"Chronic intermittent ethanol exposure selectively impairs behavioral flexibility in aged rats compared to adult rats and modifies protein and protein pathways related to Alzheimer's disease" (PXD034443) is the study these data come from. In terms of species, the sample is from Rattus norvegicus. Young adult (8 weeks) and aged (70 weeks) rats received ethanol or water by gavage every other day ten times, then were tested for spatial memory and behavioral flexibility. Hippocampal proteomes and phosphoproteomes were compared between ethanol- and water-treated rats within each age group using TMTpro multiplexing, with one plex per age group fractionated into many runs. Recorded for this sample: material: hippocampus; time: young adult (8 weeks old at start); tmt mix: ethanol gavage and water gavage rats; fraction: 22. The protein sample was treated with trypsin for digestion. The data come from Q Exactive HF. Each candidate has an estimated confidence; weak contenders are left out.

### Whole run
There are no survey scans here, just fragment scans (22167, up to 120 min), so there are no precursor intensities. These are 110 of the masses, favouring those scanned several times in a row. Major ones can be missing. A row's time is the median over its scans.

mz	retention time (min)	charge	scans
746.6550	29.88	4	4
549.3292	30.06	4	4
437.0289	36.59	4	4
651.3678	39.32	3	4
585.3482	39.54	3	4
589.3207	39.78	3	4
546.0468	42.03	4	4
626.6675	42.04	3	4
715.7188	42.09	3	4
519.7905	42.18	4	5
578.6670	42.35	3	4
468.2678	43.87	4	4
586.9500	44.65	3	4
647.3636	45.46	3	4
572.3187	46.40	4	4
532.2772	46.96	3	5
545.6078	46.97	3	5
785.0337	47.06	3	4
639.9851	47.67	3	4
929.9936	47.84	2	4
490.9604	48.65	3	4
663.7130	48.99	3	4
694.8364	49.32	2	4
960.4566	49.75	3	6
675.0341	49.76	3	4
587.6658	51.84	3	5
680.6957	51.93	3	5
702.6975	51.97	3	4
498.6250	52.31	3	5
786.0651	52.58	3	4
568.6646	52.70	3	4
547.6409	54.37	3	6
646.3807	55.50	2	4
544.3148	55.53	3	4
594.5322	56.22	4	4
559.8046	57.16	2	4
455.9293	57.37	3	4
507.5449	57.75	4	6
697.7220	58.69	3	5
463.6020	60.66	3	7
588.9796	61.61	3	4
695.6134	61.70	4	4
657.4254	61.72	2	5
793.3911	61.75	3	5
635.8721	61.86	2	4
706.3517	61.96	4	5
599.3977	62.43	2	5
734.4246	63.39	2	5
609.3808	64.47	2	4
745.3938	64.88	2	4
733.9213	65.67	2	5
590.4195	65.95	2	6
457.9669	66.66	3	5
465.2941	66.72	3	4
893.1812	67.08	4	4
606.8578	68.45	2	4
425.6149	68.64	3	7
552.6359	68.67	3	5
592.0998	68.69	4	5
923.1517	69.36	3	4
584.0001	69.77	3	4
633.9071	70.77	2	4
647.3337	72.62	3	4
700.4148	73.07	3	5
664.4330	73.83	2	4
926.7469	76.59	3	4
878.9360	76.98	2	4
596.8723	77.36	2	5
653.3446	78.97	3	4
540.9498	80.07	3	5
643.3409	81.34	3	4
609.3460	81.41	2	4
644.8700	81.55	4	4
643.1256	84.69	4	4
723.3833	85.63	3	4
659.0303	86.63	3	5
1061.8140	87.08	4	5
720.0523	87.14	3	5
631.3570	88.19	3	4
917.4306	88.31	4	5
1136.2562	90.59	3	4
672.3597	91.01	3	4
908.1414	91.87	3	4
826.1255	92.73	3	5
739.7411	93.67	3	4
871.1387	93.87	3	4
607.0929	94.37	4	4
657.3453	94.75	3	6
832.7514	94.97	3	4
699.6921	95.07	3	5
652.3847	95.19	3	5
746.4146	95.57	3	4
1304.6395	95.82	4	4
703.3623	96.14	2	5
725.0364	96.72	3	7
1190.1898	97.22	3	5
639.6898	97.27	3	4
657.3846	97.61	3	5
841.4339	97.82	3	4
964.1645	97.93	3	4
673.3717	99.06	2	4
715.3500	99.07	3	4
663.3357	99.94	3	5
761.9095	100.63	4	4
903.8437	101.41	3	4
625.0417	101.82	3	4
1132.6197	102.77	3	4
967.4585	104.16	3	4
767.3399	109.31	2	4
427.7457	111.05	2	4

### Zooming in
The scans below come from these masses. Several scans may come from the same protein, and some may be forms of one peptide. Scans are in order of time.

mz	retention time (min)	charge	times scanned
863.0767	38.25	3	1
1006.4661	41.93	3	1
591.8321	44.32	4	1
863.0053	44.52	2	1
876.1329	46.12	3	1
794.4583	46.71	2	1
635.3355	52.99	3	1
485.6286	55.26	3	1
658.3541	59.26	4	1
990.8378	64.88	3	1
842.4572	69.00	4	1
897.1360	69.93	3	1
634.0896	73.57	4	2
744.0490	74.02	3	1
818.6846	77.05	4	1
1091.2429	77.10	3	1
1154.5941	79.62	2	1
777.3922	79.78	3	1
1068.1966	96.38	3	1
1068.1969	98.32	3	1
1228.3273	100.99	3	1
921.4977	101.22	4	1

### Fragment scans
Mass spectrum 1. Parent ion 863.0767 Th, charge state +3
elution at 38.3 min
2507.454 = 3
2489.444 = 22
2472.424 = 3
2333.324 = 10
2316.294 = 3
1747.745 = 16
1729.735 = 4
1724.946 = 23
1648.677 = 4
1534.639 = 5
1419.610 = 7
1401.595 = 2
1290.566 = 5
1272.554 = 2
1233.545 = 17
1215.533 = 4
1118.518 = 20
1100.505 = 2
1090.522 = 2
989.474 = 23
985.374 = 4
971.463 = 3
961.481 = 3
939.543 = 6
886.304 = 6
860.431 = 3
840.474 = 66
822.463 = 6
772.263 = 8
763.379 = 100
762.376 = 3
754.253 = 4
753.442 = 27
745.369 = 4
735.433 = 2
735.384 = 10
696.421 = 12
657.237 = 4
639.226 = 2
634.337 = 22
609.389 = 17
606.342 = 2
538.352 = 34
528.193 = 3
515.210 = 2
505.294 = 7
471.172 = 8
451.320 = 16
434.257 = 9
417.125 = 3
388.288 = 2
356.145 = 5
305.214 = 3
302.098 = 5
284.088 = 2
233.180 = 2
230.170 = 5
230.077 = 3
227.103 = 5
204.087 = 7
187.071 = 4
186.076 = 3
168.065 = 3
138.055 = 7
Shortlist: {"(+304.21)-EAEEPEEDGEDNVSGSASK(+304.21)": "99%"}
Protein: Microtubule-associated protein 1B (Map1b, P15205)
Peak labels: 187.071 -> int. GE, 227.103 -> int. EP, 230.077 -> int. DN, 284.088 -> int. EDG-H2O, 302.098 -> int. EDG, 305.214 -> intact tag, 356.145 -> int. EEP, 417.125 -> int. DGED, 434.257 -> b1, 451.320 -> y1, 471.172 -> int. PEED, 505.294 -> b2, 528.193 -> int. PEEDG, 538.352 -> y2, 606.342 -> a3, 609.389 -> y3, 634.337 -> b3, 657.237 -> int. PEEDGE, 696.421 -> y4, 735.384 -> a4, 735.433 -> y5-H2O, 745.369 -> b4-H2O, 753.442 -> y5, 763.379 -> b4, 822.463 -> y6-H2O, 840.474 -> y6, 860.431 -> b5, 939.543 -> y7, 961.481 -> a6, 971.463 -> b6-H2O, 989.474 -> b6, 1090.522 -> a7, 1100.505 -> b7-H2O, 1118.518 -> b7, 1215.533 -> b8-H2O, 1233.545 -> b8, 1272.554 -> b9-H2O, 1290.566 -> b9, 1401.595 -> b10-H2O, 1419.610 -> b10, 1534.639 -> b11, 1648.677 -> b12, 1729.735 -> b13-H2O, 1747.745 -> b13

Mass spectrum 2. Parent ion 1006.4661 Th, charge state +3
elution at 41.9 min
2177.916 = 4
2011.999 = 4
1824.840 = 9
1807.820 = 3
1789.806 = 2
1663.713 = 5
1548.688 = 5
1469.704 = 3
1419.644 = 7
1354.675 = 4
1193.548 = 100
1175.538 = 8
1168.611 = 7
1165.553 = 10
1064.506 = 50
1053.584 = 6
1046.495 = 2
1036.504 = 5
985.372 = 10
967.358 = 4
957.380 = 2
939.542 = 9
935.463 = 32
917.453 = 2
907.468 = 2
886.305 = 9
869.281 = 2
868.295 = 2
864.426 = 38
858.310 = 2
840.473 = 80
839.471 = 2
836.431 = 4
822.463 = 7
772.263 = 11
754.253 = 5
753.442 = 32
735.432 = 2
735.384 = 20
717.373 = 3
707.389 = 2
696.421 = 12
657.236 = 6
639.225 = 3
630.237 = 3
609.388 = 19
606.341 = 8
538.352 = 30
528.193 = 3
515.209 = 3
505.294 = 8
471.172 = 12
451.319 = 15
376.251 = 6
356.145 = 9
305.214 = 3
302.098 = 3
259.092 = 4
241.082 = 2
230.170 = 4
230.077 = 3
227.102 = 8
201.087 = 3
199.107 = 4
Compared with scan 1, this peptide measures about 430.17 Da heavier. The peaks in common include that scan's y1, y2, y3, y4, y5, y6 and y7. Moved by the same mass: that scan's b1 to 864.426 (b5 here), b2 to 935.463 (b6 here), b3 to 1064.506 (b7 here), b4 to 1193.548 (b8 here), b6 to 1419.644 (b10 here).
Shortlist: {"(+304.21)-AETEEAEEPEEDGEDNVSGSASK(+304.21)": "99%"}
Protein: Microtubule-associated protein 1B (Map1b, P15205)
Peak labels: 199.107 -> int. EP-CO, 201.087 -> int. EA, 227.102 -> int. EP, 230.077 -> int. DN, 241.082 -> int. EE-H2O, 259.092 -> int. EE, 302.098 -> int. EDG, 305.214 -> intact tag, 356.145 -> int. EEP, 376.251 -> b1, 451.319 -> y1, 471.172 -> int. PEED, 505.294 -> b2, 528.193 -> int. PEEDG, 538.352 -> y2, 606.341 -> b3, 609.388 -> y3, 657.236 -> int. PEEDGE, 696.421 -> y4, 707.389 -> a4, 717.373 -> b4-H2O, 735.384 -> b4, 735.432 -> y5-H2O, 753.442 -> y5, 822.463 -> y6-H2O, 836.431 -> a5, 840.473 -> y6, 864.426 -> b5, 907.468 -> a6, 917.453 -> b6-H2O, 935.463 -> b6, 939.542 -> y7, 1036.504 -> a7, 1046.495 -> b7-H2O, 1053.584 -> y8, 1064.506 -> b7, 1165.553 -> a8, 1168.611 -> y9, 1175.538 -> b8-H2O, 1193.548 -> b8, 1354.675 -> y11, 1419.644 -> b10, 1469.704 -> y12, 1548.688 -> b11, 1663.713 -> b12, 1807.820 -> y15-NH3, 1824.840 -> y15, 2177.916 -> b17

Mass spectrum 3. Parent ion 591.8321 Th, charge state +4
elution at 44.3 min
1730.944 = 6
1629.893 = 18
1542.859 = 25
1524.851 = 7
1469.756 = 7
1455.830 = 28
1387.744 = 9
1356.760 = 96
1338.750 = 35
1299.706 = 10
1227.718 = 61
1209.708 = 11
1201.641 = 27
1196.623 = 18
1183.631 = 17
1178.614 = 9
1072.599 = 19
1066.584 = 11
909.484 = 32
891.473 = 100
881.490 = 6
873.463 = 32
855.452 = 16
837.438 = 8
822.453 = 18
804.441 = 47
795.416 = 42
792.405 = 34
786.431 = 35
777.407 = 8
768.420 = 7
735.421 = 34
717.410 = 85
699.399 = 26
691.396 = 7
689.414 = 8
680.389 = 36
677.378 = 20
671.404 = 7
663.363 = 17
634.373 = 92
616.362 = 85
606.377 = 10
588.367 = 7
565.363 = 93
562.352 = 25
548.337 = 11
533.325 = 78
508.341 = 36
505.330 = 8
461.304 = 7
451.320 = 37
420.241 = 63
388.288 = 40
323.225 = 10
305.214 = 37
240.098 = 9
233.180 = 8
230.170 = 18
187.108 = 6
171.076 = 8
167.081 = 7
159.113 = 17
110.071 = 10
Shortlist: {"(+304.21)-DLTTSSVEK(+304.21)DN(+0.98)GGK(+304.21)": "99%"}
Protein: Microtubule-associated protein 1B (Map1b, P15205)
Peak labels: 159.113 -> int. SV-CO, 187.108 -> int. SV, 305.214 -> intact tag, 420.241 -> b1, 451.320 -> y1, 505.330 -> a2, 508.341 -> y2, 533.325 -> b2, 548.337 -> y3-NH3, 562.352 -> int. EK(+304.21), 565.363 -> y3, 606.377 -> a3, 616.362 -> b3-H2O, 634.373 -> b3, 663.363 -> y4-NH3, 677.378 -> int. EK(+304.21)D, 680.389 -> y4, 717.410 -> b4-H2O, 735.421 -> b4, 777.407 -> y5-H2O, 792.405 -> int. EK(+304.21)DN(+0.98), 795.416 -> y5, 804.441 -> b5-H2O, 822.453 -> b5, 881.490 -> a6, 891.473 -> b6-H2O, 909.484 -> b6, 1209.708 -> y6-H2O, 1227.718 -> y6, 1338.750 -> y7-H2O, 1356.760 -> y7, 1455.830 -> y8, 1524.851 -> y9-H2O, 1542.859 -> y9, 1629.893 -> y10, 1730.944 -> y11

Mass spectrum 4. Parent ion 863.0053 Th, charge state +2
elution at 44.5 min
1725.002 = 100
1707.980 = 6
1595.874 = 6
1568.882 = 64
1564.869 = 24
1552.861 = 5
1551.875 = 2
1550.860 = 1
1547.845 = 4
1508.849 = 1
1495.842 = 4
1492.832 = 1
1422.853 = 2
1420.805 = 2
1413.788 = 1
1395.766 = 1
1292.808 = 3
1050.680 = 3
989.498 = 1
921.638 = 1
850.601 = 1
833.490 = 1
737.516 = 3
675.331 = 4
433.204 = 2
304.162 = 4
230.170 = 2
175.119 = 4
Shortlist: {"(+304.21)-K(+304.21)IAELEEER": "90%"}
Protein: Microtubule-associated protein 1B (Map1b, P15205)
Peak labels: 175.119 -> y1, 304.162 -> y2, 433.204 -> y3, 675.331 -> y5, 737.516 -> b1, 850.601 -> b2, 921.638 -> b3, 1050.680 -> b4, 1292.808 -> b6, 1725.002 -> p

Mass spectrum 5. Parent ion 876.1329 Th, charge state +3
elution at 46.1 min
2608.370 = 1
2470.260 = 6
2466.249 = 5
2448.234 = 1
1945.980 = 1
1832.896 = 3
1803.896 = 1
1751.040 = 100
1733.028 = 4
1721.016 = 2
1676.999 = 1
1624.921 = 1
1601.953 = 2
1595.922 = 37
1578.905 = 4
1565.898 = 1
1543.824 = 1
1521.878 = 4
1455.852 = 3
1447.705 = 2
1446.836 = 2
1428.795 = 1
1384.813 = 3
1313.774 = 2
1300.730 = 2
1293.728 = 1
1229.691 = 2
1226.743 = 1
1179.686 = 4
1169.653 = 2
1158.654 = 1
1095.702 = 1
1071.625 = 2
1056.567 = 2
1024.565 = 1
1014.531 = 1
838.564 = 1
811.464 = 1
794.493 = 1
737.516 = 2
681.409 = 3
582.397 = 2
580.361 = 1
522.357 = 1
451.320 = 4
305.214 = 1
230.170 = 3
Shortlist: {"(+304.21)-K(+304.21)TPEDGGYSC(+57.02)EITEK(+304.21)": "90%"}
Protein: Microtubule-associated protein 1B (Map1b, P15205)
Peak labels: 305.214 -> intact tag, 451.320 -> y1, 580.361 -> y2, 681.409 -> y3, 737.516 -> b1, 794.493 -> y4, 838.564 -> b2, 1179.686 -> b5, 1293.728 -> b7, 1447.705 -> y10, 1543.824 -> b9, 1832.896 -> b11, 1945.980 -> b12

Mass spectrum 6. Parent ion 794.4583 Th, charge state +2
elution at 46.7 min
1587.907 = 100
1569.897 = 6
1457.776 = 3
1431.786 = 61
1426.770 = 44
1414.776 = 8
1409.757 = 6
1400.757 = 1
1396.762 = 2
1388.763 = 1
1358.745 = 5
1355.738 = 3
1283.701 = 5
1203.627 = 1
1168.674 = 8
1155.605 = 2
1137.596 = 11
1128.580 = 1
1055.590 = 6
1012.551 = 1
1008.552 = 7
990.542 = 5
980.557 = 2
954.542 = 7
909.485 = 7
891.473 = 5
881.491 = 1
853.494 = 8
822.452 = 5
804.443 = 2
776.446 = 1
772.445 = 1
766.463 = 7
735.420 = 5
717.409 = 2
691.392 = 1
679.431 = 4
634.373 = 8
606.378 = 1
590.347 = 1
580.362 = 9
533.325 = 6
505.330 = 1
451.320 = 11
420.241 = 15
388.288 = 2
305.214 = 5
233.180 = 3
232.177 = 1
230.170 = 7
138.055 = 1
Against scan 3, this peptide measures about 776.40 Da lighter. Shared peaks include scan 3's b1, b2, b3, b4, b5, b6 and y1. Moved by the same mass: scan 3's y7 to 580.362 (y2 here), y8 to 679.431 (y3 here), y9 to 766.463 (y4 here), y10 to 853.494 (y5 here), y11 to 954.542 (y6 here).
Shortlist: {"(+304.21)-DLTTSSVEK(+304.21)": "99%"}
Protein: Microtubule-associated protein 1B (Map1b, P15205)
Peak labels: 305.214 -> intact tag, 420.241 -> b1, 451.320 -> y1, 505.330 -> a2, 533.325 -> b2, 580.362 -> y2, 606.378 -> a3, 634.373 -> b3, 679.431 -> y3, 717.409 -> b4-H2O, 735.420 -> b4, 766.463 -> y4, 804.443 -> b5-H2O, 822.452 -> b5, 853.494 -> y5, 881.491 -> a6, 891.473 -> b6-H2O, 909.485 -> b6, 954.542 -> y6, 980.557 -> a7, 990.542 -> b7-H2O, 1008.552 -> b7, 1055.590 -> y7, 1137.596 -> b8, 1168.674 -> y8, 1587.907 -> p

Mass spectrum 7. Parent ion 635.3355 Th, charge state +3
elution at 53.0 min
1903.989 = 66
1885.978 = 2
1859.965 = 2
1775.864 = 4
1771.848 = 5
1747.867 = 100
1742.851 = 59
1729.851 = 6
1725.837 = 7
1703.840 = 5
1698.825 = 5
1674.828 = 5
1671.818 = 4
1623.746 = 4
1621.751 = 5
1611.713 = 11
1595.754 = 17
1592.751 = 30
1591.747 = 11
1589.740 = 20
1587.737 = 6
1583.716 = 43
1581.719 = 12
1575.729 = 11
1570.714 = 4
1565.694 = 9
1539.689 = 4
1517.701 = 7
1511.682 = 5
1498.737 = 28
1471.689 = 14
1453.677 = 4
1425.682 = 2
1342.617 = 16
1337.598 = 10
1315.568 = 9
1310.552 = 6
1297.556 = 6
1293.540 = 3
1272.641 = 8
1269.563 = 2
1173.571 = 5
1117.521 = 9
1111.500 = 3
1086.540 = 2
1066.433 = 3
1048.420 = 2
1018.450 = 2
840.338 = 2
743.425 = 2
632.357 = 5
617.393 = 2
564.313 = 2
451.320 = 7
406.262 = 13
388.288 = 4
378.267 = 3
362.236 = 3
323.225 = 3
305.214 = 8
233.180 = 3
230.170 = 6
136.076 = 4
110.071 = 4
Shortlist: {"(+304.21)-TPEVSGYTYEK(+304.21) with a sodium ion in place of a proton (+21.982 Da) (unlocalised)": "35%"}
Protein: Microtubule-associated protein 1B (Map1b, P15205), if the peptide is right
Peak labels: 136.076 -> Imm-Y, 305.214 -> intact tag, 378.267 -> a1, 406.262 -> b1, 451.320 -> y1, 632.357 -> b3, 1086.540 -> y6, 1173.571 -> y7, 1272.641 -> y8, 1425.682 -> a10, 1453.677 -> b10, 1498.737 -> y10, 1903.989 -> p

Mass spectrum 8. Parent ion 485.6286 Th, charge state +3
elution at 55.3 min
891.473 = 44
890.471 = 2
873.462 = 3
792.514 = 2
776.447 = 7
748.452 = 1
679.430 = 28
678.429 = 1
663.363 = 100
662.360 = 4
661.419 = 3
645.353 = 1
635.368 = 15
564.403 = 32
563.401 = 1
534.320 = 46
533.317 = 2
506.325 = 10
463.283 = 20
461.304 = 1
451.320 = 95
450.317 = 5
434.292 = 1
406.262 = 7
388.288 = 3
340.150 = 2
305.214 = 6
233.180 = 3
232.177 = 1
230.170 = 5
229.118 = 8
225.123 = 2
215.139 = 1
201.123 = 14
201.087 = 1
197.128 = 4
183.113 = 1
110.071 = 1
Shortlist: {"(+304.21)-TGAELDIK(+304.21)": "99%"}
Protein: Microtubule-associated protein 1B (Map1b, P15205)
Peak labels: 201.087 -> int. AE, 201.123 -> int. LD-CO, 229.118 -> int. LD, 305.214 -> intact tag, 406.262 -> b1, 434.292 -> y1-NH3, 451.320 -> y1, 463.283 -> b2, 506.325 -> a3, 534.320 -> b3, 564.403 -> y2, 635.368 -> a4, 645.353 -> b4-H2O, 661.419 -> y3-H2O, 663.363 -> b4, 679.430 -> y3, 748.452 -> a5, 776.447 -> b5, 792.514 -> y4, 873.462 -> b6-H2O, 891.473 -> b6

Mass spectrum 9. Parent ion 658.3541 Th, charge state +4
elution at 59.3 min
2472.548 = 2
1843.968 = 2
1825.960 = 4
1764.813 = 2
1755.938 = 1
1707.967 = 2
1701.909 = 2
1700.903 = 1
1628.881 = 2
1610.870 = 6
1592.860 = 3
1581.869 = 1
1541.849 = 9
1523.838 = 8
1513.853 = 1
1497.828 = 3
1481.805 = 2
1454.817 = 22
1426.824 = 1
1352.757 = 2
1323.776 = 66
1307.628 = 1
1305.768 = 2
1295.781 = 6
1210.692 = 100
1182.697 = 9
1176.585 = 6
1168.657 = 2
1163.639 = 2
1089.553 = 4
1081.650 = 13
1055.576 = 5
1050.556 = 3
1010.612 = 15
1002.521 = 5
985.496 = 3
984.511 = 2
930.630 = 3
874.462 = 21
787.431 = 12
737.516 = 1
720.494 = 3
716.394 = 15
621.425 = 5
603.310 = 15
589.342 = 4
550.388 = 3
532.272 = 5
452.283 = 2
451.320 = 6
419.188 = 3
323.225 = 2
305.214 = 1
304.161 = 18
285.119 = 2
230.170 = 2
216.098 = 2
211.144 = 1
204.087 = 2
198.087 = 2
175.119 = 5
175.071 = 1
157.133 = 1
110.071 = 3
Shortlist: {"(+304.21)-K(+304.21)ASDAEIMSSQSALALDER": "99%"}
Protein: Microtubule-associated protein 1B (Map1b, P15205)
Peak labels: 175.071 -> int. SS, 175.119 -> y1, 198.087 -> int. SQ-H2O, 216.098 -> int. SQ, 304.161 -> y2, 305.214 -> intact tag, 419.188 -> y3, 532.272 -> y4, 603.310 -> y5, 716.394 -> y6, 737.516 -> b1, 787.431 -> y7, 874.462 -> y8, 984.511 -> y9-H2O, 985.496 -> y9-NH3, 1002.521 -> y9, 1010.612 -> b4, 1081.650 -> b5, 1089.553 -> y10, 1176.585 -> y11, 1182.697 -> a6, 1210.692 -> b6, 1295.781 -> a7, 1305.768 -> b7-H2O, 1307.628 -> y12, 1323.776 -> b7, 1426.824 -> a8, 1454.817 -> b8, 1513.853 -> a9, 1523.838 -> b9-H2O, 1541.849 -> b9, 1610.870 -> b10-H2O, 1628.881 -> b10, 1825.960 -> b12-H2O, 1843.968 -> b12

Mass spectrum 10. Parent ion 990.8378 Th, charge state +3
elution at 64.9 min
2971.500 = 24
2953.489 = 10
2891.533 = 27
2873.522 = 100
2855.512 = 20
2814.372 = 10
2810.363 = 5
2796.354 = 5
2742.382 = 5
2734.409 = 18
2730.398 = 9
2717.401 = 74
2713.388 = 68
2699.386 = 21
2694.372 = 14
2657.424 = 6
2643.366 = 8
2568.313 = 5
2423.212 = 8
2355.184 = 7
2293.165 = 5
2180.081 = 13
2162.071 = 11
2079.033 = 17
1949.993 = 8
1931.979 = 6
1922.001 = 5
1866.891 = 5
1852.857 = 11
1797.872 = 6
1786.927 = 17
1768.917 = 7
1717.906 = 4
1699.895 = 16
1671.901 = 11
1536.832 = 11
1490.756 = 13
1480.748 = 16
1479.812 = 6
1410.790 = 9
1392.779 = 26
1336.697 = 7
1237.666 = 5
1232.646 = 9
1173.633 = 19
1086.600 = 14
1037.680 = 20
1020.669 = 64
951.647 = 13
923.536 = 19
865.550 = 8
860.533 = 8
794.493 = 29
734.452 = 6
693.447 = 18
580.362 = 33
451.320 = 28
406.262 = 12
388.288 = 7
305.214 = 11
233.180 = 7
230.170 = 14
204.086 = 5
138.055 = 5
Shortlist: {"(+304.21)-TIK(+304.21)S(+79.97)PC(+57.02)DSGYSYETIEK(+304.21)": "99%"}
Protein: Microtubule-associated protein 1B (Map1b, P15205)
Peak labels: 305.214 -> intact tag, 406.262 -> b1, 451.320 -> y1, 580.362 -> y2, 693.447 -> y3, 794.493 -> y4, 923.536 -> y5, 951.647 -> b3, 1020.669 -> b4-H3PO4, 1086.600 -> y6, 1173.633 -> y7, 1336.697 -> y8, 1392.779 -> b7-H3PO4, 1479.812 -> b8-H3PO4, 1480.748 -> y10, 1490.756 -> b7, 1536.832 -> b9-H3PO4, 1699.895 -> b10-H3PO4, 1786.927 -> b11-H3PO4, 1797.872 -> b10, 1852.857 -> y13, 1866.891 -> b11-H2O, 1949.993 -> b12-H3PO4, 2079.033 -> b13-H3PO4, 2180.081 -> b14-H3PO4, 2293.165 -> b15-H3PO4

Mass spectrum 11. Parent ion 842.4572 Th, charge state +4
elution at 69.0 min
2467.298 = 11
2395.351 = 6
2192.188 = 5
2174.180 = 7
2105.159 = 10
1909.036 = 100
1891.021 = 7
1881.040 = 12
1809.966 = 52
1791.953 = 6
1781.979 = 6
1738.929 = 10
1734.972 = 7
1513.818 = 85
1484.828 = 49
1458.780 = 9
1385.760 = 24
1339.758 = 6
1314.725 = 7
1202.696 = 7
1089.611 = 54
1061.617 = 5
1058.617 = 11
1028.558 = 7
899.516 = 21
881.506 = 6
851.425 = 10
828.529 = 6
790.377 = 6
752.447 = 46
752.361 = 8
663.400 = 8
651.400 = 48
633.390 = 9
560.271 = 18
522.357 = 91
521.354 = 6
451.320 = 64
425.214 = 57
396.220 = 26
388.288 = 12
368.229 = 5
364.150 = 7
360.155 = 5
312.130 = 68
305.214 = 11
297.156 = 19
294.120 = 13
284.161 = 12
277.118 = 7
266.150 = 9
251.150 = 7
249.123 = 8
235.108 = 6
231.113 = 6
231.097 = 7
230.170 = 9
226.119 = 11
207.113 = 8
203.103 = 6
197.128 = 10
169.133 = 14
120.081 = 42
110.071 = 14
Shortlist: {"SSHLPTEVTEK(+304.21)PQAVPVSFEFTEAK(+304.21)": "99%"}
Protein: Microtubule-associated protein 1B (Map1b, P15205)
Peak labels: 110.071 -> Imm-H, 120.081 -> Imm-F, 169.133 -> int. VP-CO, 197.128 -> int. VP, 203.103 -> int. TE-CO, 207.113 -> int. SF-CO, 226.119 -> int. PQ, 231.097 -> int. TE, 231.113 -> int. FT-H2O, 235.108 -> int. SF, 249.123 -> int. FT, 251.150 -> int. HL, 266.150 -> int. PVS-H2O, 277.118 -> int. FE, 284.161 -> int. PVS, 294.120 -> b3-H2O, 297.156 -> int. PQA, 305.214 -> intact tag, 312.130 -> b3, 364.150 -> int. SFE, 425.214 -> b4, 451.320 -> y1, 522.357 -> y2, 560.271 -> int. PVSFE, 633.390 -> y3-H2O, 651.400 -> y3, 663.400 -> int. TEK(+304.21), 752.361 -> b7, 752.447 -> y4, 851.425 -> b8, 881.506 -> y5-H2O, 899.516 -> y5, 1028.558 -> y6, 1458.780 -> y10, 1513.818 -> b11, 1738.929 -> b13, 1781.979 -> a14, 1791.953 -> b14-H2O, 1809.966 -> b14, 1881.040 -> a15, 1891.021 -> b15-H2O, 1909.036 -> b15, 2105.159 -> b17, 2174.180 -> b18-H2O, 2192.188 -> b18

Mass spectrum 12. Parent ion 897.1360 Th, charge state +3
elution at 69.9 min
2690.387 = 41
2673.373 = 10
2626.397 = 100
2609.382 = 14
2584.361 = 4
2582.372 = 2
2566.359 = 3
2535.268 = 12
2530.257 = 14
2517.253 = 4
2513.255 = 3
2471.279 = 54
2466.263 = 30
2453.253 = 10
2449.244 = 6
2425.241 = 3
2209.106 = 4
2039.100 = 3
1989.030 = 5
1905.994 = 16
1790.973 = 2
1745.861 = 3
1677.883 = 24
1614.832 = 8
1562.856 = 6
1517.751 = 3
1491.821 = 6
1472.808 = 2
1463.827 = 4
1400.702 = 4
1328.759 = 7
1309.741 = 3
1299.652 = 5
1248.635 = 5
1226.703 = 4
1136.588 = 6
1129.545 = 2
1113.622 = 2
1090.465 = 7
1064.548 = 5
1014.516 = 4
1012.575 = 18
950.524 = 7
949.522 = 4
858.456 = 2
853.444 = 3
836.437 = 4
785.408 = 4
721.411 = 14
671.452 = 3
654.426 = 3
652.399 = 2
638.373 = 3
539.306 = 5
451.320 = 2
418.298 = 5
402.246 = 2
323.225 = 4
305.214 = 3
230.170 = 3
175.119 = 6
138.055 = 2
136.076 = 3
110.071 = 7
Shortlist: {"(+304.21)-LPRPEDTLTYADLDM(+15.99)VHLNR": "90%"}
Protein: Tyrosine-protein phosphatase non-receptor type substrate 1 (Sirpa, Q499T3)
Peak labels: 110.071 -> Imm-H, 136.076 -> Imm-Y, 175.119 -> y1, 305.214 -> intact tag, 402.246 -> y3, 418.298 -> b1, 539.306 -> y4, 638.373 -> y5, 654.426 -> b3-NH3, 671.452 -> b3, 721.411 -> y6-CH4SO, 785.408 -> y6, 836.437 -> y7-CH4SO, 949.522 -> y8-CH4SO, 1012.575 -> b6, 1064.548 -> y9-CH4SO, 1113.622 -> b7, 1226.703 -> b8, 1309.741 -> b9-H2O, 1472.808 -> b10-H2O

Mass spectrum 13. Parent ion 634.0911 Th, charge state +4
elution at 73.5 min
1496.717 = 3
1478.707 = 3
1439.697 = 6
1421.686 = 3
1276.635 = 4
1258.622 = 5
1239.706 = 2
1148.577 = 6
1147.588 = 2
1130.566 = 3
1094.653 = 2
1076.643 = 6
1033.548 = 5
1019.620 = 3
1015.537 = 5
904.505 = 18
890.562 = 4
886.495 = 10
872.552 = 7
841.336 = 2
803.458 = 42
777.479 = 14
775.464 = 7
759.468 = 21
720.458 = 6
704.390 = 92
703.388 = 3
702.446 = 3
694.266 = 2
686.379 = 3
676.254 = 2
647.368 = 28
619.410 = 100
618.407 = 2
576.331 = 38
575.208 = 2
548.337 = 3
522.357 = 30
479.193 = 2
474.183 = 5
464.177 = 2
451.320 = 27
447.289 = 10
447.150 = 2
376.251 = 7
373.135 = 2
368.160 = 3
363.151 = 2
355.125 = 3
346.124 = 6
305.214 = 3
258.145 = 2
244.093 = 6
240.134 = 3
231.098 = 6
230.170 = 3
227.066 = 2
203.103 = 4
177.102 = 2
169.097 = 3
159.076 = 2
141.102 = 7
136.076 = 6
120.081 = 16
Shortlist: {"(+304.21)-AAEAGVTEDQYGFLGTPAK(+304.21)": "99%"}
Protein: Microtubule-associated protein 1B (Map1b, P15205)
Peak labels: 120.081 -> Imm-F, 136.076 -> Imm-Y, 141.102 -> int. PA-CO, 159.076 -> int. GT, 169.097 -> int. PA, 203.103 -> int. TE-CO, 231.098 -> int. TE, 240.134 -> int. GVT-H2O, 244.093 -> int. DQ, 258.145 -> int. GVT, 305.214 -> intact tag, 346.124 -> int. TED, 355.125 -> int. EDQ-H2O, 368.160 -> int. YGF, 373.135 -> int. EDQ, 376.251 -> b1, 447.289 -> b2, 451.320 -> y1, 464.177 -> int. DQYG, 474.183 -> int. TEDQ, 522.357 -> y2, 548.337 -> a3, 576.331 -> b3, 619.410 -> y3, 647.368 -> b4, 686.379 -> b5-H2O, 702.446 -> y4-H2O, 704.390 -> b5, 720.458 -> y4, 759.468 -> y5-H2O, 775.464 -> a6, 777.479 -> y5, 803.458 -> b6, 872.552 -> y6-H2O, 886.495 -> b7-H2O, 890.562 -> y6, 904.505 -> b7, 1015.537 -> b8-H2O, 1019.620 -> y7-H2O, 1033.548 -> b8, 1076.643 -> y8-H2O, 1094.653 -> y8, 1130.566 -> b9-H2O, 1148.577 -> b9, 1239.706 -> y9-H2O, 1258.622 -> b10-H2O, 1276.635 -> b10, 1421.686 -> b11-H2O, 1439.697 -> b11, 1478.707 -> b12-H2O, 1496.717 -> b12

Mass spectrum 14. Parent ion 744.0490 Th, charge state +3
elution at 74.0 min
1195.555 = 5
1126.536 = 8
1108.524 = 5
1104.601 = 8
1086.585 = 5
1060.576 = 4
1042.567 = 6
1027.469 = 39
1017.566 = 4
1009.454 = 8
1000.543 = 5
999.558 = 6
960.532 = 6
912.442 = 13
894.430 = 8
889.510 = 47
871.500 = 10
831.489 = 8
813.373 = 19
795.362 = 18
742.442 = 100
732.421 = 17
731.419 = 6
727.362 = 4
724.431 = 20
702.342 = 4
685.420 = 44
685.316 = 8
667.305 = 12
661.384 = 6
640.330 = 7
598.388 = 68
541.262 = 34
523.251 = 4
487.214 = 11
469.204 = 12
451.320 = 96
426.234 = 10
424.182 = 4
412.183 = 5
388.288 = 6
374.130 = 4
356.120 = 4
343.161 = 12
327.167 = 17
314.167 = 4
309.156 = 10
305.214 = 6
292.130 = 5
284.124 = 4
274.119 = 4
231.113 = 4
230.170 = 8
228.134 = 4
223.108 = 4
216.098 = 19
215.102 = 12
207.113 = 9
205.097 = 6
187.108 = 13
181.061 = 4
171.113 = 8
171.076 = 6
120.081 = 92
Shortlist: {"LGGDGSPTQVDVSQFGSFK(+304.21)": "99%"}
Protein: Microtubule-associated protein 1B (Map1b, P15205)
Peak labels: 120.081 -> Imm-F, 171.113 -> b2, 187.108 -> int. VS, 205.097 -> int. FG, 215.102 -> int. VD, 216.098 -> int. SQ, 228.134 -> b3, 274.119 -> int. FGS-H2O, 292.130 -> int. FGS, 305.214 -> intact tag, 309.156 -> int. PTQ-H2O, 327.167 -> int. PTQ, 343.161 -> b4, 426.234 -> int. PTQV, 451.320 -> y1, 469.204 -> b6-H2O, 487.214 -> b6, 541.262 -> int. PTQVD, 598.388 -> y2, 640.330 -> int. PTQVDV, 667.305 -> b8-H2O, 685.316 -> b8, 685.420 -> y3, 724.431 -> y4-H2O, 742.442 -> y4, 795.362 -> b9-H2O, 813.373 -> b9, 871.500 -> y5-H2O, 889.510 -> y5, 894.430 -> b10-H2O, 912.442 -> b10, 999.558 -> y6-H2O, 1000.543 -> y6-NH3, 1009.454 -> b11-H2O, 1017.566 -> y6, 1027.469 -> b11, 1086.585 -> y7-H2O, 1104.601 -> y7, 1108.524 -> b12-H2O, 1126.536 -> b12, 1195.555 -> b13-H2O

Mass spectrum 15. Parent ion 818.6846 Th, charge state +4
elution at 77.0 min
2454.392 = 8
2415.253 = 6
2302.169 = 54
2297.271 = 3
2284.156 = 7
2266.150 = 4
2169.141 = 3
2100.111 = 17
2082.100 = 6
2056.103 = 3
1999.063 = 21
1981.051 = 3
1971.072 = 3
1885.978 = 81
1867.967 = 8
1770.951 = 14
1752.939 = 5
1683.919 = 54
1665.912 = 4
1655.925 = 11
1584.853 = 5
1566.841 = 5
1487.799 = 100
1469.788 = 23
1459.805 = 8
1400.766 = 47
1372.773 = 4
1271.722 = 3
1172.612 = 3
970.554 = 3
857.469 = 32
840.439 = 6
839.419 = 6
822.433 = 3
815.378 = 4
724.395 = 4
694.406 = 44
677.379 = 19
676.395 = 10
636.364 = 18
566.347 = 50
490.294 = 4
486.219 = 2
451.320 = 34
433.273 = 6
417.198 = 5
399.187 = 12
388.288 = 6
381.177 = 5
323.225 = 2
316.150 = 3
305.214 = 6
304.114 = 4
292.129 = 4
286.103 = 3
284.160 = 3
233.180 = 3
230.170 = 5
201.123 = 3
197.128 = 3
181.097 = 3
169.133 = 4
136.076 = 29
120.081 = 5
Shortlist: {"(+304.21)-QGFSDK(+304.21)ESPVSDLTSDLYQDK(+304.21)": "99%"}
Protein: Microtubule-associated protein 1B (Map1b, P15205)
Peak labels: 120.081 -> Imm-F, 136.076 -> Imm-Y, 169.133 -> int. PV-CO, 197.128 -> int. PV, 284.160 -> int. SPV, 286.103 -> int. TSD-H2O, 292.129 -> int. YQ, 304.114 -> int. TSD, 305.214 -> intact tag, 316.150 -> int. SDL, 399.187 -> int. PVSD, 417.198 -> int. SDLT, 433.273 -> b1, 451.320 -> y1, 490.294 -> b2, 566.347 -> y2, 636.364 -> b6 2+, 676.395 -> y3-H2O, 677.379 -> y3-NH3, 694.406 -> y3, 724.395 -> b4, 839.419 -> b5, 840.439 -> y4-NH3, 857.469 -> y4, 970.554 -> y5, 1172.612 -> y7, 1271.722 -> b6, 1372.773 -> a7, 1400.766 -> b7, 1459.805 -> a8, 1469.788 -> b8-H2O, 1487.799 -> b8, 1566.841 -> b9-H2O, 1584.853 -> b9, 1655.925 -> a10, 1665.912 -> b10-H2O, 1683.919 -> b10, 1752.939 -> b11-H2O, 1770.951 -> b11, 1867.967 -> b12-H2O, 1885.978 -> b12, 1971.072 -> a13, 1981.051 -> b13-H2O, 1999.063 -> b13, 2082.100 -> b14-H2O, 2100.111 -> b14, 2169.141 -> b15-H2O, 2284.156 -> b16-H2O, 2302.169 -> b16, 2415.253 -> b17

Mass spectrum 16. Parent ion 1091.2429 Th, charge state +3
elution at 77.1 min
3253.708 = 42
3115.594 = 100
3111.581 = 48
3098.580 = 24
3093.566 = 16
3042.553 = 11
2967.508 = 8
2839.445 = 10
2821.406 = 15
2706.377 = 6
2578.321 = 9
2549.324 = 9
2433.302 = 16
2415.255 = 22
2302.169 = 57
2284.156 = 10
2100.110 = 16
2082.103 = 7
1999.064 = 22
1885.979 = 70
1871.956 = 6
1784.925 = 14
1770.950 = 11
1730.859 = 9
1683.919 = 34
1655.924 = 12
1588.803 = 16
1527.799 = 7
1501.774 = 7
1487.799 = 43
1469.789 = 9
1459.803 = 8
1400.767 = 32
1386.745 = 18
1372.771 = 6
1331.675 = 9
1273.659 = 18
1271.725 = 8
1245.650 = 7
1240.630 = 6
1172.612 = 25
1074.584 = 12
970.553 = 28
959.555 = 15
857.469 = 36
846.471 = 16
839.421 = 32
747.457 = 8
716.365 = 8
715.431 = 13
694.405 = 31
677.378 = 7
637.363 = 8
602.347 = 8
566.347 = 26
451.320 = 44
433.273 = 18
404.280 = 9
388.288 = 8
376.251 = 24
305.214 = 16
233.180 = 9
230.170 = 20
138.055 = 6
Same neutral mass as scan 15, in a different charge state and at about the same time. Recurring here: that scan's b16, b17, y1, y2, y3, y4, y5 and y7.
Shortlist: {"(+304.21)-QGFSDK(+304.21)ESPVSDLTSDLYQDK(+304.21)": "99%"}
Protein: Microtubule-associated protein 1B (Map1b, P15205)
Peak labels: 305.214 -> intact tag, 433.273 -> b1, 451.320 -> y1, 566.347 -> y2, 637.363 -> b3, 677.378 -> y3-NH3, 694.405 -> y3, 839.421 -> b5, 857.469 -> y4, 970.553 -> y5, 1172.612 -> y7, 1271.725 -> b6, 1273.659 -> y8, 1372.771 -> a7, 1386.745 -> y9, 1400.767 -> b7, 1459.803 -> a8, 1469.789 -> b8-H2O, 1487.799 -> b8, 1501.774 -> y10, 1588.803 -> y11, 1655.924 -> a10, 1683.919 -> b10, 1770.950 -> b11, 1784.925 -> y13, 1871.956 -> y14, 1885.979 -> b12, 1999.064 -> b13, 2082.103 -> b14-H2O, 2100.110 -> b14, 2284.156 -> b16-H2O, 2302.169 -> b16, 2415.255 -> b17, 2433.302 -> y16, 2578.321 -> b18, 2706.377 -> b19, 2821.406 -> b20, 2839.445 -> y20

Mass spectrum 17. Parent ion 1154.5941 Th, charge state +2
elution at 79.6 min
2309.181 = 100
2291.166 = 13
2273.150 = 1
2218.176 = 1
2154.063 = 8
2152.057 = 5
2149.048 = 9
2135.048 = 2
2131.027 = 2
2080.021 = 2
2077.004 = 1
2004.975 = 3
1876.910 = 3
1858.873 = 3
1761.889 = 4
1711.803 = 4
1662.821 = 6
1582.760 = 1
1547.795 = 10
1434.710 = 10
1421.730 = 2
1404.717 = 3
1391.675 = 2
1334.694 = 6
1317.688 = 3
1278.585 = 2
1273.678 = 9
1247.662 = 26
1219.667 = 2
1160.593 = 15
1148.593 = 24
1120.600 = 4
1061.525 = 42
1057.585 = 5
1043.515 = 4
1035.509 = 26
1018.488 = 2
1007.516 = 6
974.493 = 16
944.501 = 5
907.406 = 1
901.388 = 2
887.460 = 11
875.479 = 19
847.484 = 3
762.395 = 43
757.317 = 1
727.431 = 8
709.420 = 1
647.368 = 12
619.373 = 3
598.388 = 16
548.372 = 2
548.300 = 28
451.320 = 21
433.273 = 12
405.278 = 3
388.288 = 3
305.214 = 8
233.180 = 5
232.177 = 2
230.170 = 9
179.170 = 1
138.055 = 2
Shortlist: {"(+304.21)-QDVDLC(+57.02)LVSSC(+57.02)EFK(+304.21)": "99%"}
Protein: Microtubule-associated protein 1B (Map1b, P15205)
Peak labels: 305.214 -> intact tag, 405.278 -> a1, 433.273 -> b1, 451.320 -> y1, 548.300 -> b2, 598.388 -> y2, 619.373 -> a3, 647.368 -> b3, 709.420 -> y3-H2O, 727.431 -> y3, 762.395 -> b4, 847.484 -> a5, 875.479 -> b5, 887.460 -> y4, 974.493 -> y5, 1007.516 -> a6, 1018.488 -> b6-NH3, 1035.509 -> b6, 1043.515 -> y6-H2O, 1061.525 -> y6, 1120.600 -> a7, 1148.593 -> b7, 1160.593 -> y7, 1219.667 -> a8, 1247.662 -> b8, 1273.678 -> y8, 1334.694 -> b9, 1421.730 -> b10, 1858.873 -> y13-NH3

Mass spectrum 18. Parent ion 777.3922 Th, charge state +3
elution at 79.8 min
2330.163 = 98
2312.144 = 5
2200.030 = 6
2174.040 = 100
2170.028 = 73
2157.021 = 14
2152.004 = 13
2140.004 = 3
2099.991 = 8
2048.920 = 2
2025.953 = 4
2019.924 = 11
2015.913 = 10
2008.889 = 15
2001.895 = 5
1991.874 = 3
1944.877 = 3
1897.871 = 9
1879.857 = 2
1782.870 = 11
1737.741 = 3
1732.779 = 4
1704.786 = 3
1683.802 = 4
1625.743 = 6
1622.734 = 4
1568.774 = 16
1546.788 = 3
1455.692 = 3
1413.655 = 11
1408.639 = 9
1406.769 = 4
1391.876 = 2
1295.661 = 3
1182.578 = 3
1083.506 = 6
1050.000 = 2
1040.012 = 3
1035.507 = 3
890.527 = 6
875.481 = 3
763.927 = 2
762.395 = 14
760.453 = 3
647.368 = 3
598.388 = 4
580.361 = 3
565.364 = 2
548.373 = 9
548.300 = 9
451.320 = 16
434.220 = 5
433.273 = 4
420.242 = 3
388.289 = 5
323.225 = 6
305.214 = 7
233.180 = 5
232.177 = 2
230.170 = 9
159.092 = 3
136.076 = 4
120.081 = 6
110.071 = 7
Against scan 17, this peptide measures about 21.98 Da heavier. Shared peaks include scan 17's b1, b2, b3, b4, b5, b6, y1 and y2. Moved by the same mass: scan 17's y6 to 1083.506, y7 to 1182.578, y8 to 1295.661.
Shortlist: {"(+304.21)-QDVDLC(+57.02)LVSSC(+57.02)EFK(+304.21) plus a sodium ion in place of a proton (+21.982 Da), site not determined": "90%"}
Protein: Microtubule-associated protein 1B (Map1b, P15205)
Peak labels: 120.081 -> Imm-F, 305.214 -> intact tag, 433.273 -> b1, 451.320 -> y1, 548.300 -> b2, 598.388 -> y2, 647.368 -> b3, 762.395 -> b4, 875.481 -> b5, 1035.507 -> b6, 1083.506 -> y6, 1182.578 -> y7, 1295.661 -> y8, 1455.692 -> y9, 1568.774 -> y10, 1683.802 -> y11, 1704.786 -> a12, 1732.779 -> b12, 1782.870 -> y12, 1879.857 -> b13, 2330.163 -> p

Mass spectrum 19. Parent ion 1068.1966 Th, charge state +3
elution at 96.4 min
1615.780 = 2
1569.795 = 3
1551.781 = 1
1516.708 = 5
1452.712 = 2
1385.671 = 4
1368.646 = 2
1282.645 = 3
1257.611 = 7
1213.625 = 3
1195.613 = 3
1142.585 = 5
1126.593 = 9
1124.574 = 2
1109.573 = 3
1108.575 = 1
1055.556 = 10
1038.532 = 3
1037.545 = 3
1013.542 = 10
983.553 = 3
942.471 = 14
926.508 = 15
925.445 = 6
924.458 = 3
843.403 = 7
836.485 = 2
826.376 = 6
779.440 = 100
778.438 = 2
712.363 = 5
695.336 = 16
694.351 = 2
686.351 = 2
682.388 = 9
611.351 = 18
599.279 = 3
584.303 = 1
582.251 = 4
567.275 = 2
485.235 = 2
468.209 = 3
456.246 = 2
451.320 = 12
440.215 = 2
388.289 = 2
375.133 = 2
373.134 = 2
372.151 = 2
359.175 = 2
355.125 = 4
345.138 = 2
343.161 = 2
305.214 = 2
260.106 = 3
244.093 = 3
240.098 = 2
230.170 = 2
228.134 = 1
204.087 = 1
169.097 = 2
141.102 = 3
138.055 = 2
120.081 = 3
Shortlist: {"QQDLNIMVLASSSTVVMQDESFPAC(+57.02)K(+304.21)": "99%"}
Protein: Microtubule-associated protein 1B (Map1b, P15205)
Peak labels: 120.081 -> Imm-F, 141.102 -> int. PA-CO, 169.097 -> int. PA, 228.134 -> int. LN, 240.098 -> b2-NH3, 244.093 -> int. QD, 260.106 -> int. MQ, 305.214 -> intact tag, 343.161 -> int. DLN, 355.125 -> b3-NH3, 359.175 -> int. NIM, 372.151 -> b3, 373.134 -> int. QDE, 375.133 -> int. MQD, 451.320 -> y1, 456.246 -> int. DLNI, 468.209 -> b4-NH3, 485.235 -> b4, 582.251 -> b5-NH3, 599.279 -> b5, 611.351 -> y2, 682.388 -> y3, 694.351 -> b6-H2O, 695.336 -> b6-NH3, 712.363 -> b6, 779.440 -> y4, 826.376 -> b7-NH3, 843.403 -> b7, 924.458 -> b8-H2O, 925.445 -> b8-NH3, 926.508 -> y5, 942.471 -> b8, 1013.542 -> y6, 1037.545 -> b9-H2O, 1038.532 -> b9-NH3, 1055.556 -> b9, 1108.575 -> b10-H2O, 1109.573 -> b10-NH3, 1124.574 -> y7-H2O, 1126.593 -> b10, 1142.585 -> y7, 1195.613 -> b11-H2O, 1213.625 -> b11, 1257.611 -> y8, 1282.645 -> b12-H2O, 1368.646 -> y9-NH3, 1385.671 -> y9, 1516.708 -> y10, 1569.795 -> b15-H2O, 1615.780 -> y11

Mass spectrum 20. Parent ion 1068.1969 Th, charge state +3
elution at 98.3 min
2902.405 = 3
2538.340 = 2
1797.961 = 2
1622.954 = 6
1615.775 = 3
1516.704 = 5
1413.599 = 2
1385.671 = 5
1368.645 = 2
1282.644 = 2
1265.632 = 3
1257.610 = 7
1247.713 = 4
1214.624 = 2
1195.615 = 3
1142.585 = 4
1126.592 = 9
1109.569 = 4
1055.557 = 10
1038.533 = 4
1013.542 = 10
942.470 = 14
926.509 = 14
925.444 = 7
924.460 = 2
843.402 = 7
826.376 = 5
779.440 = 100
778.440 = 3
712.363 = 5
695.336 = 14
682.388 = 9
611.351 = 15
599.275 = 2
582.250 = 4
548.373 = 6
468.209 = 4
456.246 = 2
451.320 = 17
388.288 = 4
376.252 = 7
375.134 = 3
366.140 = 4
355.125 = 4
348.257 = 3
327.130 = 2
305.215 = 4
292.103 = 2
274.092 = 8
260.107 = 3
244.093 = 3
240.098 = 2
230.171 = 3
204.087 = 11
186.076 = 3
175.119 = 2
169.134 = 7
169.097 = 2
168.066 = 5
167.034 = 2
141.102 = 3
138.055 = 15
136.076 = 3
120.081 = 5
The same precursor as scan 19, but 2 min later. The peaks in common include that scan's y4, y5, y6, y7, y8, y9, y10 and y11.
Shortlist: {"QQDLNIMVLASSSTVVMQDESFPAC(+57.02)K(+304.21)": "99%"}
Protein: Microtubule-associated protein 1B (Map1b, P15205)
Peak labels: 120.081 -> Imm-F, 141.102 -> int. PA-CO, 169.097 -> int. PA, 240.098 -> b2-NH3, 244.093 -> int. QD, 260.107 -> int. MQ, 305.215 -> intact tag, 355.125 -> b3-NH3, 375.134 -> int. MQD, 451.320 -> y1, 456.246 -> int. DLNI, 468.209 -> b4-NH3, 582.250 -> b5-NH3, 599.275 -> b5, 611.351 -> y2, 682.388 -> y3, 695.336 -> b6-NH3, 712.363 -> b6, 779.440 -> y4, 826.376 -> b7-NH3, 843.402 -> b7, 924.460 -> b8-H2O, 925.444 -> b8-NH3, 926.509 -> y5, 942.470 -> b8, 1013.542 -> y6, 1038.533 -> b9-NH3, 1055.557 -> b9, 1109.569 -> b10-NH3, 1126.592 -> b10, 1142.585 -> y7, 1195.615 -> b11-H2O, 1257.610 -> y8, 1282.644 -> b12-H2O, 1368.645 -> y9-NH3, 1385.671 -> y9, 1516.704 -> y10, 1615.775 -> y11

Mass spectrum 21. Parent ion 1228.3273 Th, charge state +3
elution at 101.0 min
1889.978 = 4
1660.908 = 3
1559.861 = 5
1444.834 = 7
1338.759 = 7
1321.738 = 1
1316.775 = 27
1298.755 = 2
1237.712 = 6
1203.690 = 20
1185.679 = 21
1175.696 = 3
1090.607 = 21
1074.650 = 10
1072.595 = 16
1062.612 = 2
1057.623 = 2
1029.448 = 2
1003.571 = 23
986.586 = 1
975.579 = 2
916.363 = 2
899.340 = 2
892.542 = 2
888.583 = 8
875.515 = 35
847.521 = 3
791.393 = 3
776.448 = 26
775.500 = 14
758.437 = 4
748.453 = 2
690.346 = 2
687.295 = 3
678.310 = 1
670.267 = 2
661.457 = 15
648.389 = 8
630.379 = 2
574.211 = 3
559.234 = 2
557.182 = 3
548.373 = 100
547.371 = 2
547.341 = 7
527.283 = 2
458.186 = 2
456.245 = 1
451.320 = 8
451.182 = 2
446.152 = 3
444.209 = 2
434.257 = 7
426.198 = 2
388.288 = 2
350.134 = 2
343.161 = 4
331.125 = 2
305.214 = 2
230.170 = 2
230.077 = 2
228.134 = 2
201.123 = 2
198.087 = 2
Shortlist: {"(+304.21)-EITQVQSLIQDTNDINDITYADLNLPK(+304.21)": "99%"}
Protein: Tyrosine-protein phosphatase non-receptor type substrate 1 (Sirpa, Q499T3)
Peak labels: 201.123 -> int. SL, 228.134 -> int. QV, 230.077 -> int. ND, 305.214 -> intact tag, 331.125 -> int. DTN, 343.161 -> int. NDI, 350.134 -> int. YAD, 434.257 -> b1, 444.209 -> int. TNDI, 446.152 -> int. DTND, 451.182 -> int. TYAD, 451.320 -> y1, 456.245 -> int. INDI, 458.186 -> int. DIND, 547.341 -> b2, 548.373 -> y2, 630.379 -> b3-H2O, 648.389 -> b3, 661.457 -> y3, 748.453 -> a4, 758.437 -> b4-H2O, 775.500 -> y4, 776.448 -> b4, 847.521 -> a5, 875.515 -> b5, 888.583 -> y5, 975.579 -> a6, 986.586 -> y6-NH3, 1003.571 -> b6, 1057.623 -> y7-NH3, 1062.612 -> a7, 1072.595 -> b7-H2O, 1074.650 -> y7, 1090.607 -> b7, 1175.696 -> a8, 1185.679 -> b8-H2O, 1203.690 -> b8, 1237.712 -> y8, 1298.755 -> b9-H2O, 1316.775 -> b9, 1321.738 -> y9-NH3, 1338.759 -> y9, 1444.834 -> b10, 1559.861 -> b11, 1660.908 -> b12, 1889.978 -> b14

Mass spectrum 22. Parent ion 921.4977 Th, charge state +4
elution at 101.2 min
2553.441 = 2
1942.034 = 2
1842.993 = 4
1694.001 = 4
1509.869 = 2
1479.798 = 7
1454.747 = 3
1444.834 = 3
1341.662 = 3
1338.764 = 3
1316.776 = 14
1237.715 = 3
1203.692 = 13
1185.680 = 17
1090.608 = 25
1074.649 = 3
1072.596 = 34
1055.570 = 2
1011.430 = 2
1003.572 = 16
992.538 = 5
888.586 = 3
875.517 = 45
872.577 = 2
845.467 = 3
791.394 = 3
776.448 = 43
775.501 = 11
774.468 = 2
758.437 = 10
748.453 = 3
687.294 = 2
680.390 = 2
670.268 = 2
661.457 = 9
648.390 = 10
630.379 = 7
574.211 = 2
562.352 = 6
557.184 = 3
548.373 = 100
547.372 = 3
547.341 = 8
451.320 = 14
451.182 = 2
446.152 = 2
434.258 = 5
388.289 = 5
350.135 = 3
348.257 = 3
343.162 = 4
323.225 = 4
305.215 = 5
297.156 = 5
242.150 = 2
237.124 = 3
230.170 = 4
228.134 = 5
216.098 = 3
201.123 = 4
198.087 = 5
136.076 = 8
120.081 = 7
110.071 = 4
Same neutral mass as scan 21, at another charge and at about the same time. Recurring here: that scan's y1, y2, y3, y4, y5, y7, y8 and y9.
Shortlist: {"(+304.21)-EITQVQSLIQDTNDINDITYADLNLPK(+304.21)": "99%"}
Protein: Tyrosine-protein phosphatase non-receptor type substrate 1 (Sirpa, Q499T3)
Peak labels: 136.076 -> Imm-Y, 198.087 -> int. QS-H2O, 201.123 -> int. SL, 216.098 -> int. QS, 228.134 -> int. QV, 242.150 -> int. IQ, 305.215 -> intact tag, 343.162 -> int. NDI, 350.135 -> int. YAD, 434.258 -> b1, 446.152 -> int. DTND, 451.182 -> int. TYAD, 451.320 -> y1, 547.341 -> b2, 548.373 -> y2, 630.379 -> b3-H2O, 648.390 -> b3, 661.457 -> y3, 748.453 -> a4, 758.437 -> b4-H2O, 775.501 -> y4, 776.448 -> b4, 875.517 -> b5, 888.586 -> y5, 1003.572 -> b6, 1072.596 -> b7-H2O, 1074.649 -> y7, 1090.608 -> b7, 1185.680 -> b8-H2O, 1203.692 -> b8, 1237.715 -> y8, 1316.776 -> b9, 1338.764 -> y9, 1444.834 -> b10

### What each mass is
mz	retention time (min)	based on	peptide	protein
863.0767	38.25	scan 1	(+304.21)-EAEEPEEDGEDNVSGSASK(+304.21)	Map1b
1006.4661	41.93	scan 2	(+304.21)-AETEEAEEPEEDGEDNVSGSASK(+304.21)	Map1b
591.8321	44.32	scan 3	(+304.21)-DLTTSSVEK(+304.21)DN(+0.98)GGK(+304.21)	Map1b
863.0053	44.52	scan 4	(+304.21)-K(+304.21)IAELEEER	Map1b
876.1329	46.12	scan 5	(+304.21)-K(+304.21)TPEDGGYSC(+57.02)EITEK(+304.21)	Map1b
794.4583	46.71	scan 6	(+304.21)-DLTTSSVEK(+304.21)	Map1b
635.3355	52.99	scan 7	(+304.21)-TPEVSGYTYEK(+304.21) + a sodium ion in place of a proton (+21.982 Da) (site open) (only a guess)	Map1b, if the peptide is right
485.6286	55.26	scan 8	(+304.21)-TGAELDIK(+304.21)	Map1b
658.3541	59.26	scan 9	(+304.21)-K(+304.21)ASDAEIMSSQSALALDER	Map1b
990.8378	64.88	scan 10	(+304.21)-TIK(+304.21)S(+79.97)PC(+57.02)DSGYSYETIEK(+304.21)	Map1b
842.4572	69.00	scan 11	SSHLPTEVTEK(+304.21)PQAVPVSFEFTEAK(+304.21)	Map1b
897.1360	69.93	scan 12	(+304.21)-LPRPEDTLTYADLDM(+15.99)VHLNR	Sirpa
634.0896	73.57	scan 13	(+304.21)-AAEAGVTEDQYGFLGTPAK(+304.21)	Map1b
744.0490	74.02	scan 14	LGGDGSPTQVDVSQFGSFK(+304.21)	Map1b
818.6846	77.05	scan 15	(+304.21)-QGFSDK(+304.21)ESPVSDLTSDLYQDK(+304.21)	Map1b
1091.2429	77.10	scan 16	(+304.21)-QGFSDK(+304.21)ESPVSDLTSDLYQDK(+304.21)	Map1b
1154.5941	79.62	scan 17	(+304.21)-QDVDLC(+57.02)LVSSC(+57.02)EFK(+304.21)	Map1b
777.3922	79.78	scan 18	(+304.21)-QDVDLC(+57.02)LVSSC(+57.02)EFK(+304.21) with a sodium ion in place of a proton (+21.982 Da); the site is not settled	Map1b
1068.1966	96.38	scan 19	QQDLNIMVLASSSTVVMQDESFPAC(+57.02)K(+304.21)	Map1b
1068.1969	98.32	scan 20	QQDLNIMVLASSSTVVMQDESFPAC(+57.02)K(+304.21)	Map1b
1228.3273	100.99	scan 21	(+304.21)-EITQVQSLIQDTNDINDITYADLNLPK(+304.21)	Sirpa
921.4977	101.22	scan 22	(+304.21)-EITQVQSLIQDTNDINDITYADLNLPK(+304.21)	Sirpa

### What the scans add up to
- Scans 1, 2, 3, 4, 5, 6, 8, 9, 10, 11, 13, 14, 15, 16, 17, 18, 19 and 20: 15 peptides of Microtubule-associated protein 1B (Map1b, P15205). These scans cover residues 327-335, 939-961, 1046-1064, 1229-1236, 1338-1362, 1429-1449, 1469-1487, 1489-1507, 1843-1856, 1905-1921, 1924-1938, 2071-2084 and 2433-2458 of its 2461 residues. Scan 7 may belong here too.
- Scans 12, 21 and 22: 2 peptides of Tyrosine-protein phosphatase non-receptor type substrate 1 (Sirpa, Q499T3). These scans cover residues 421-447 and 472-491 of its 513 residues.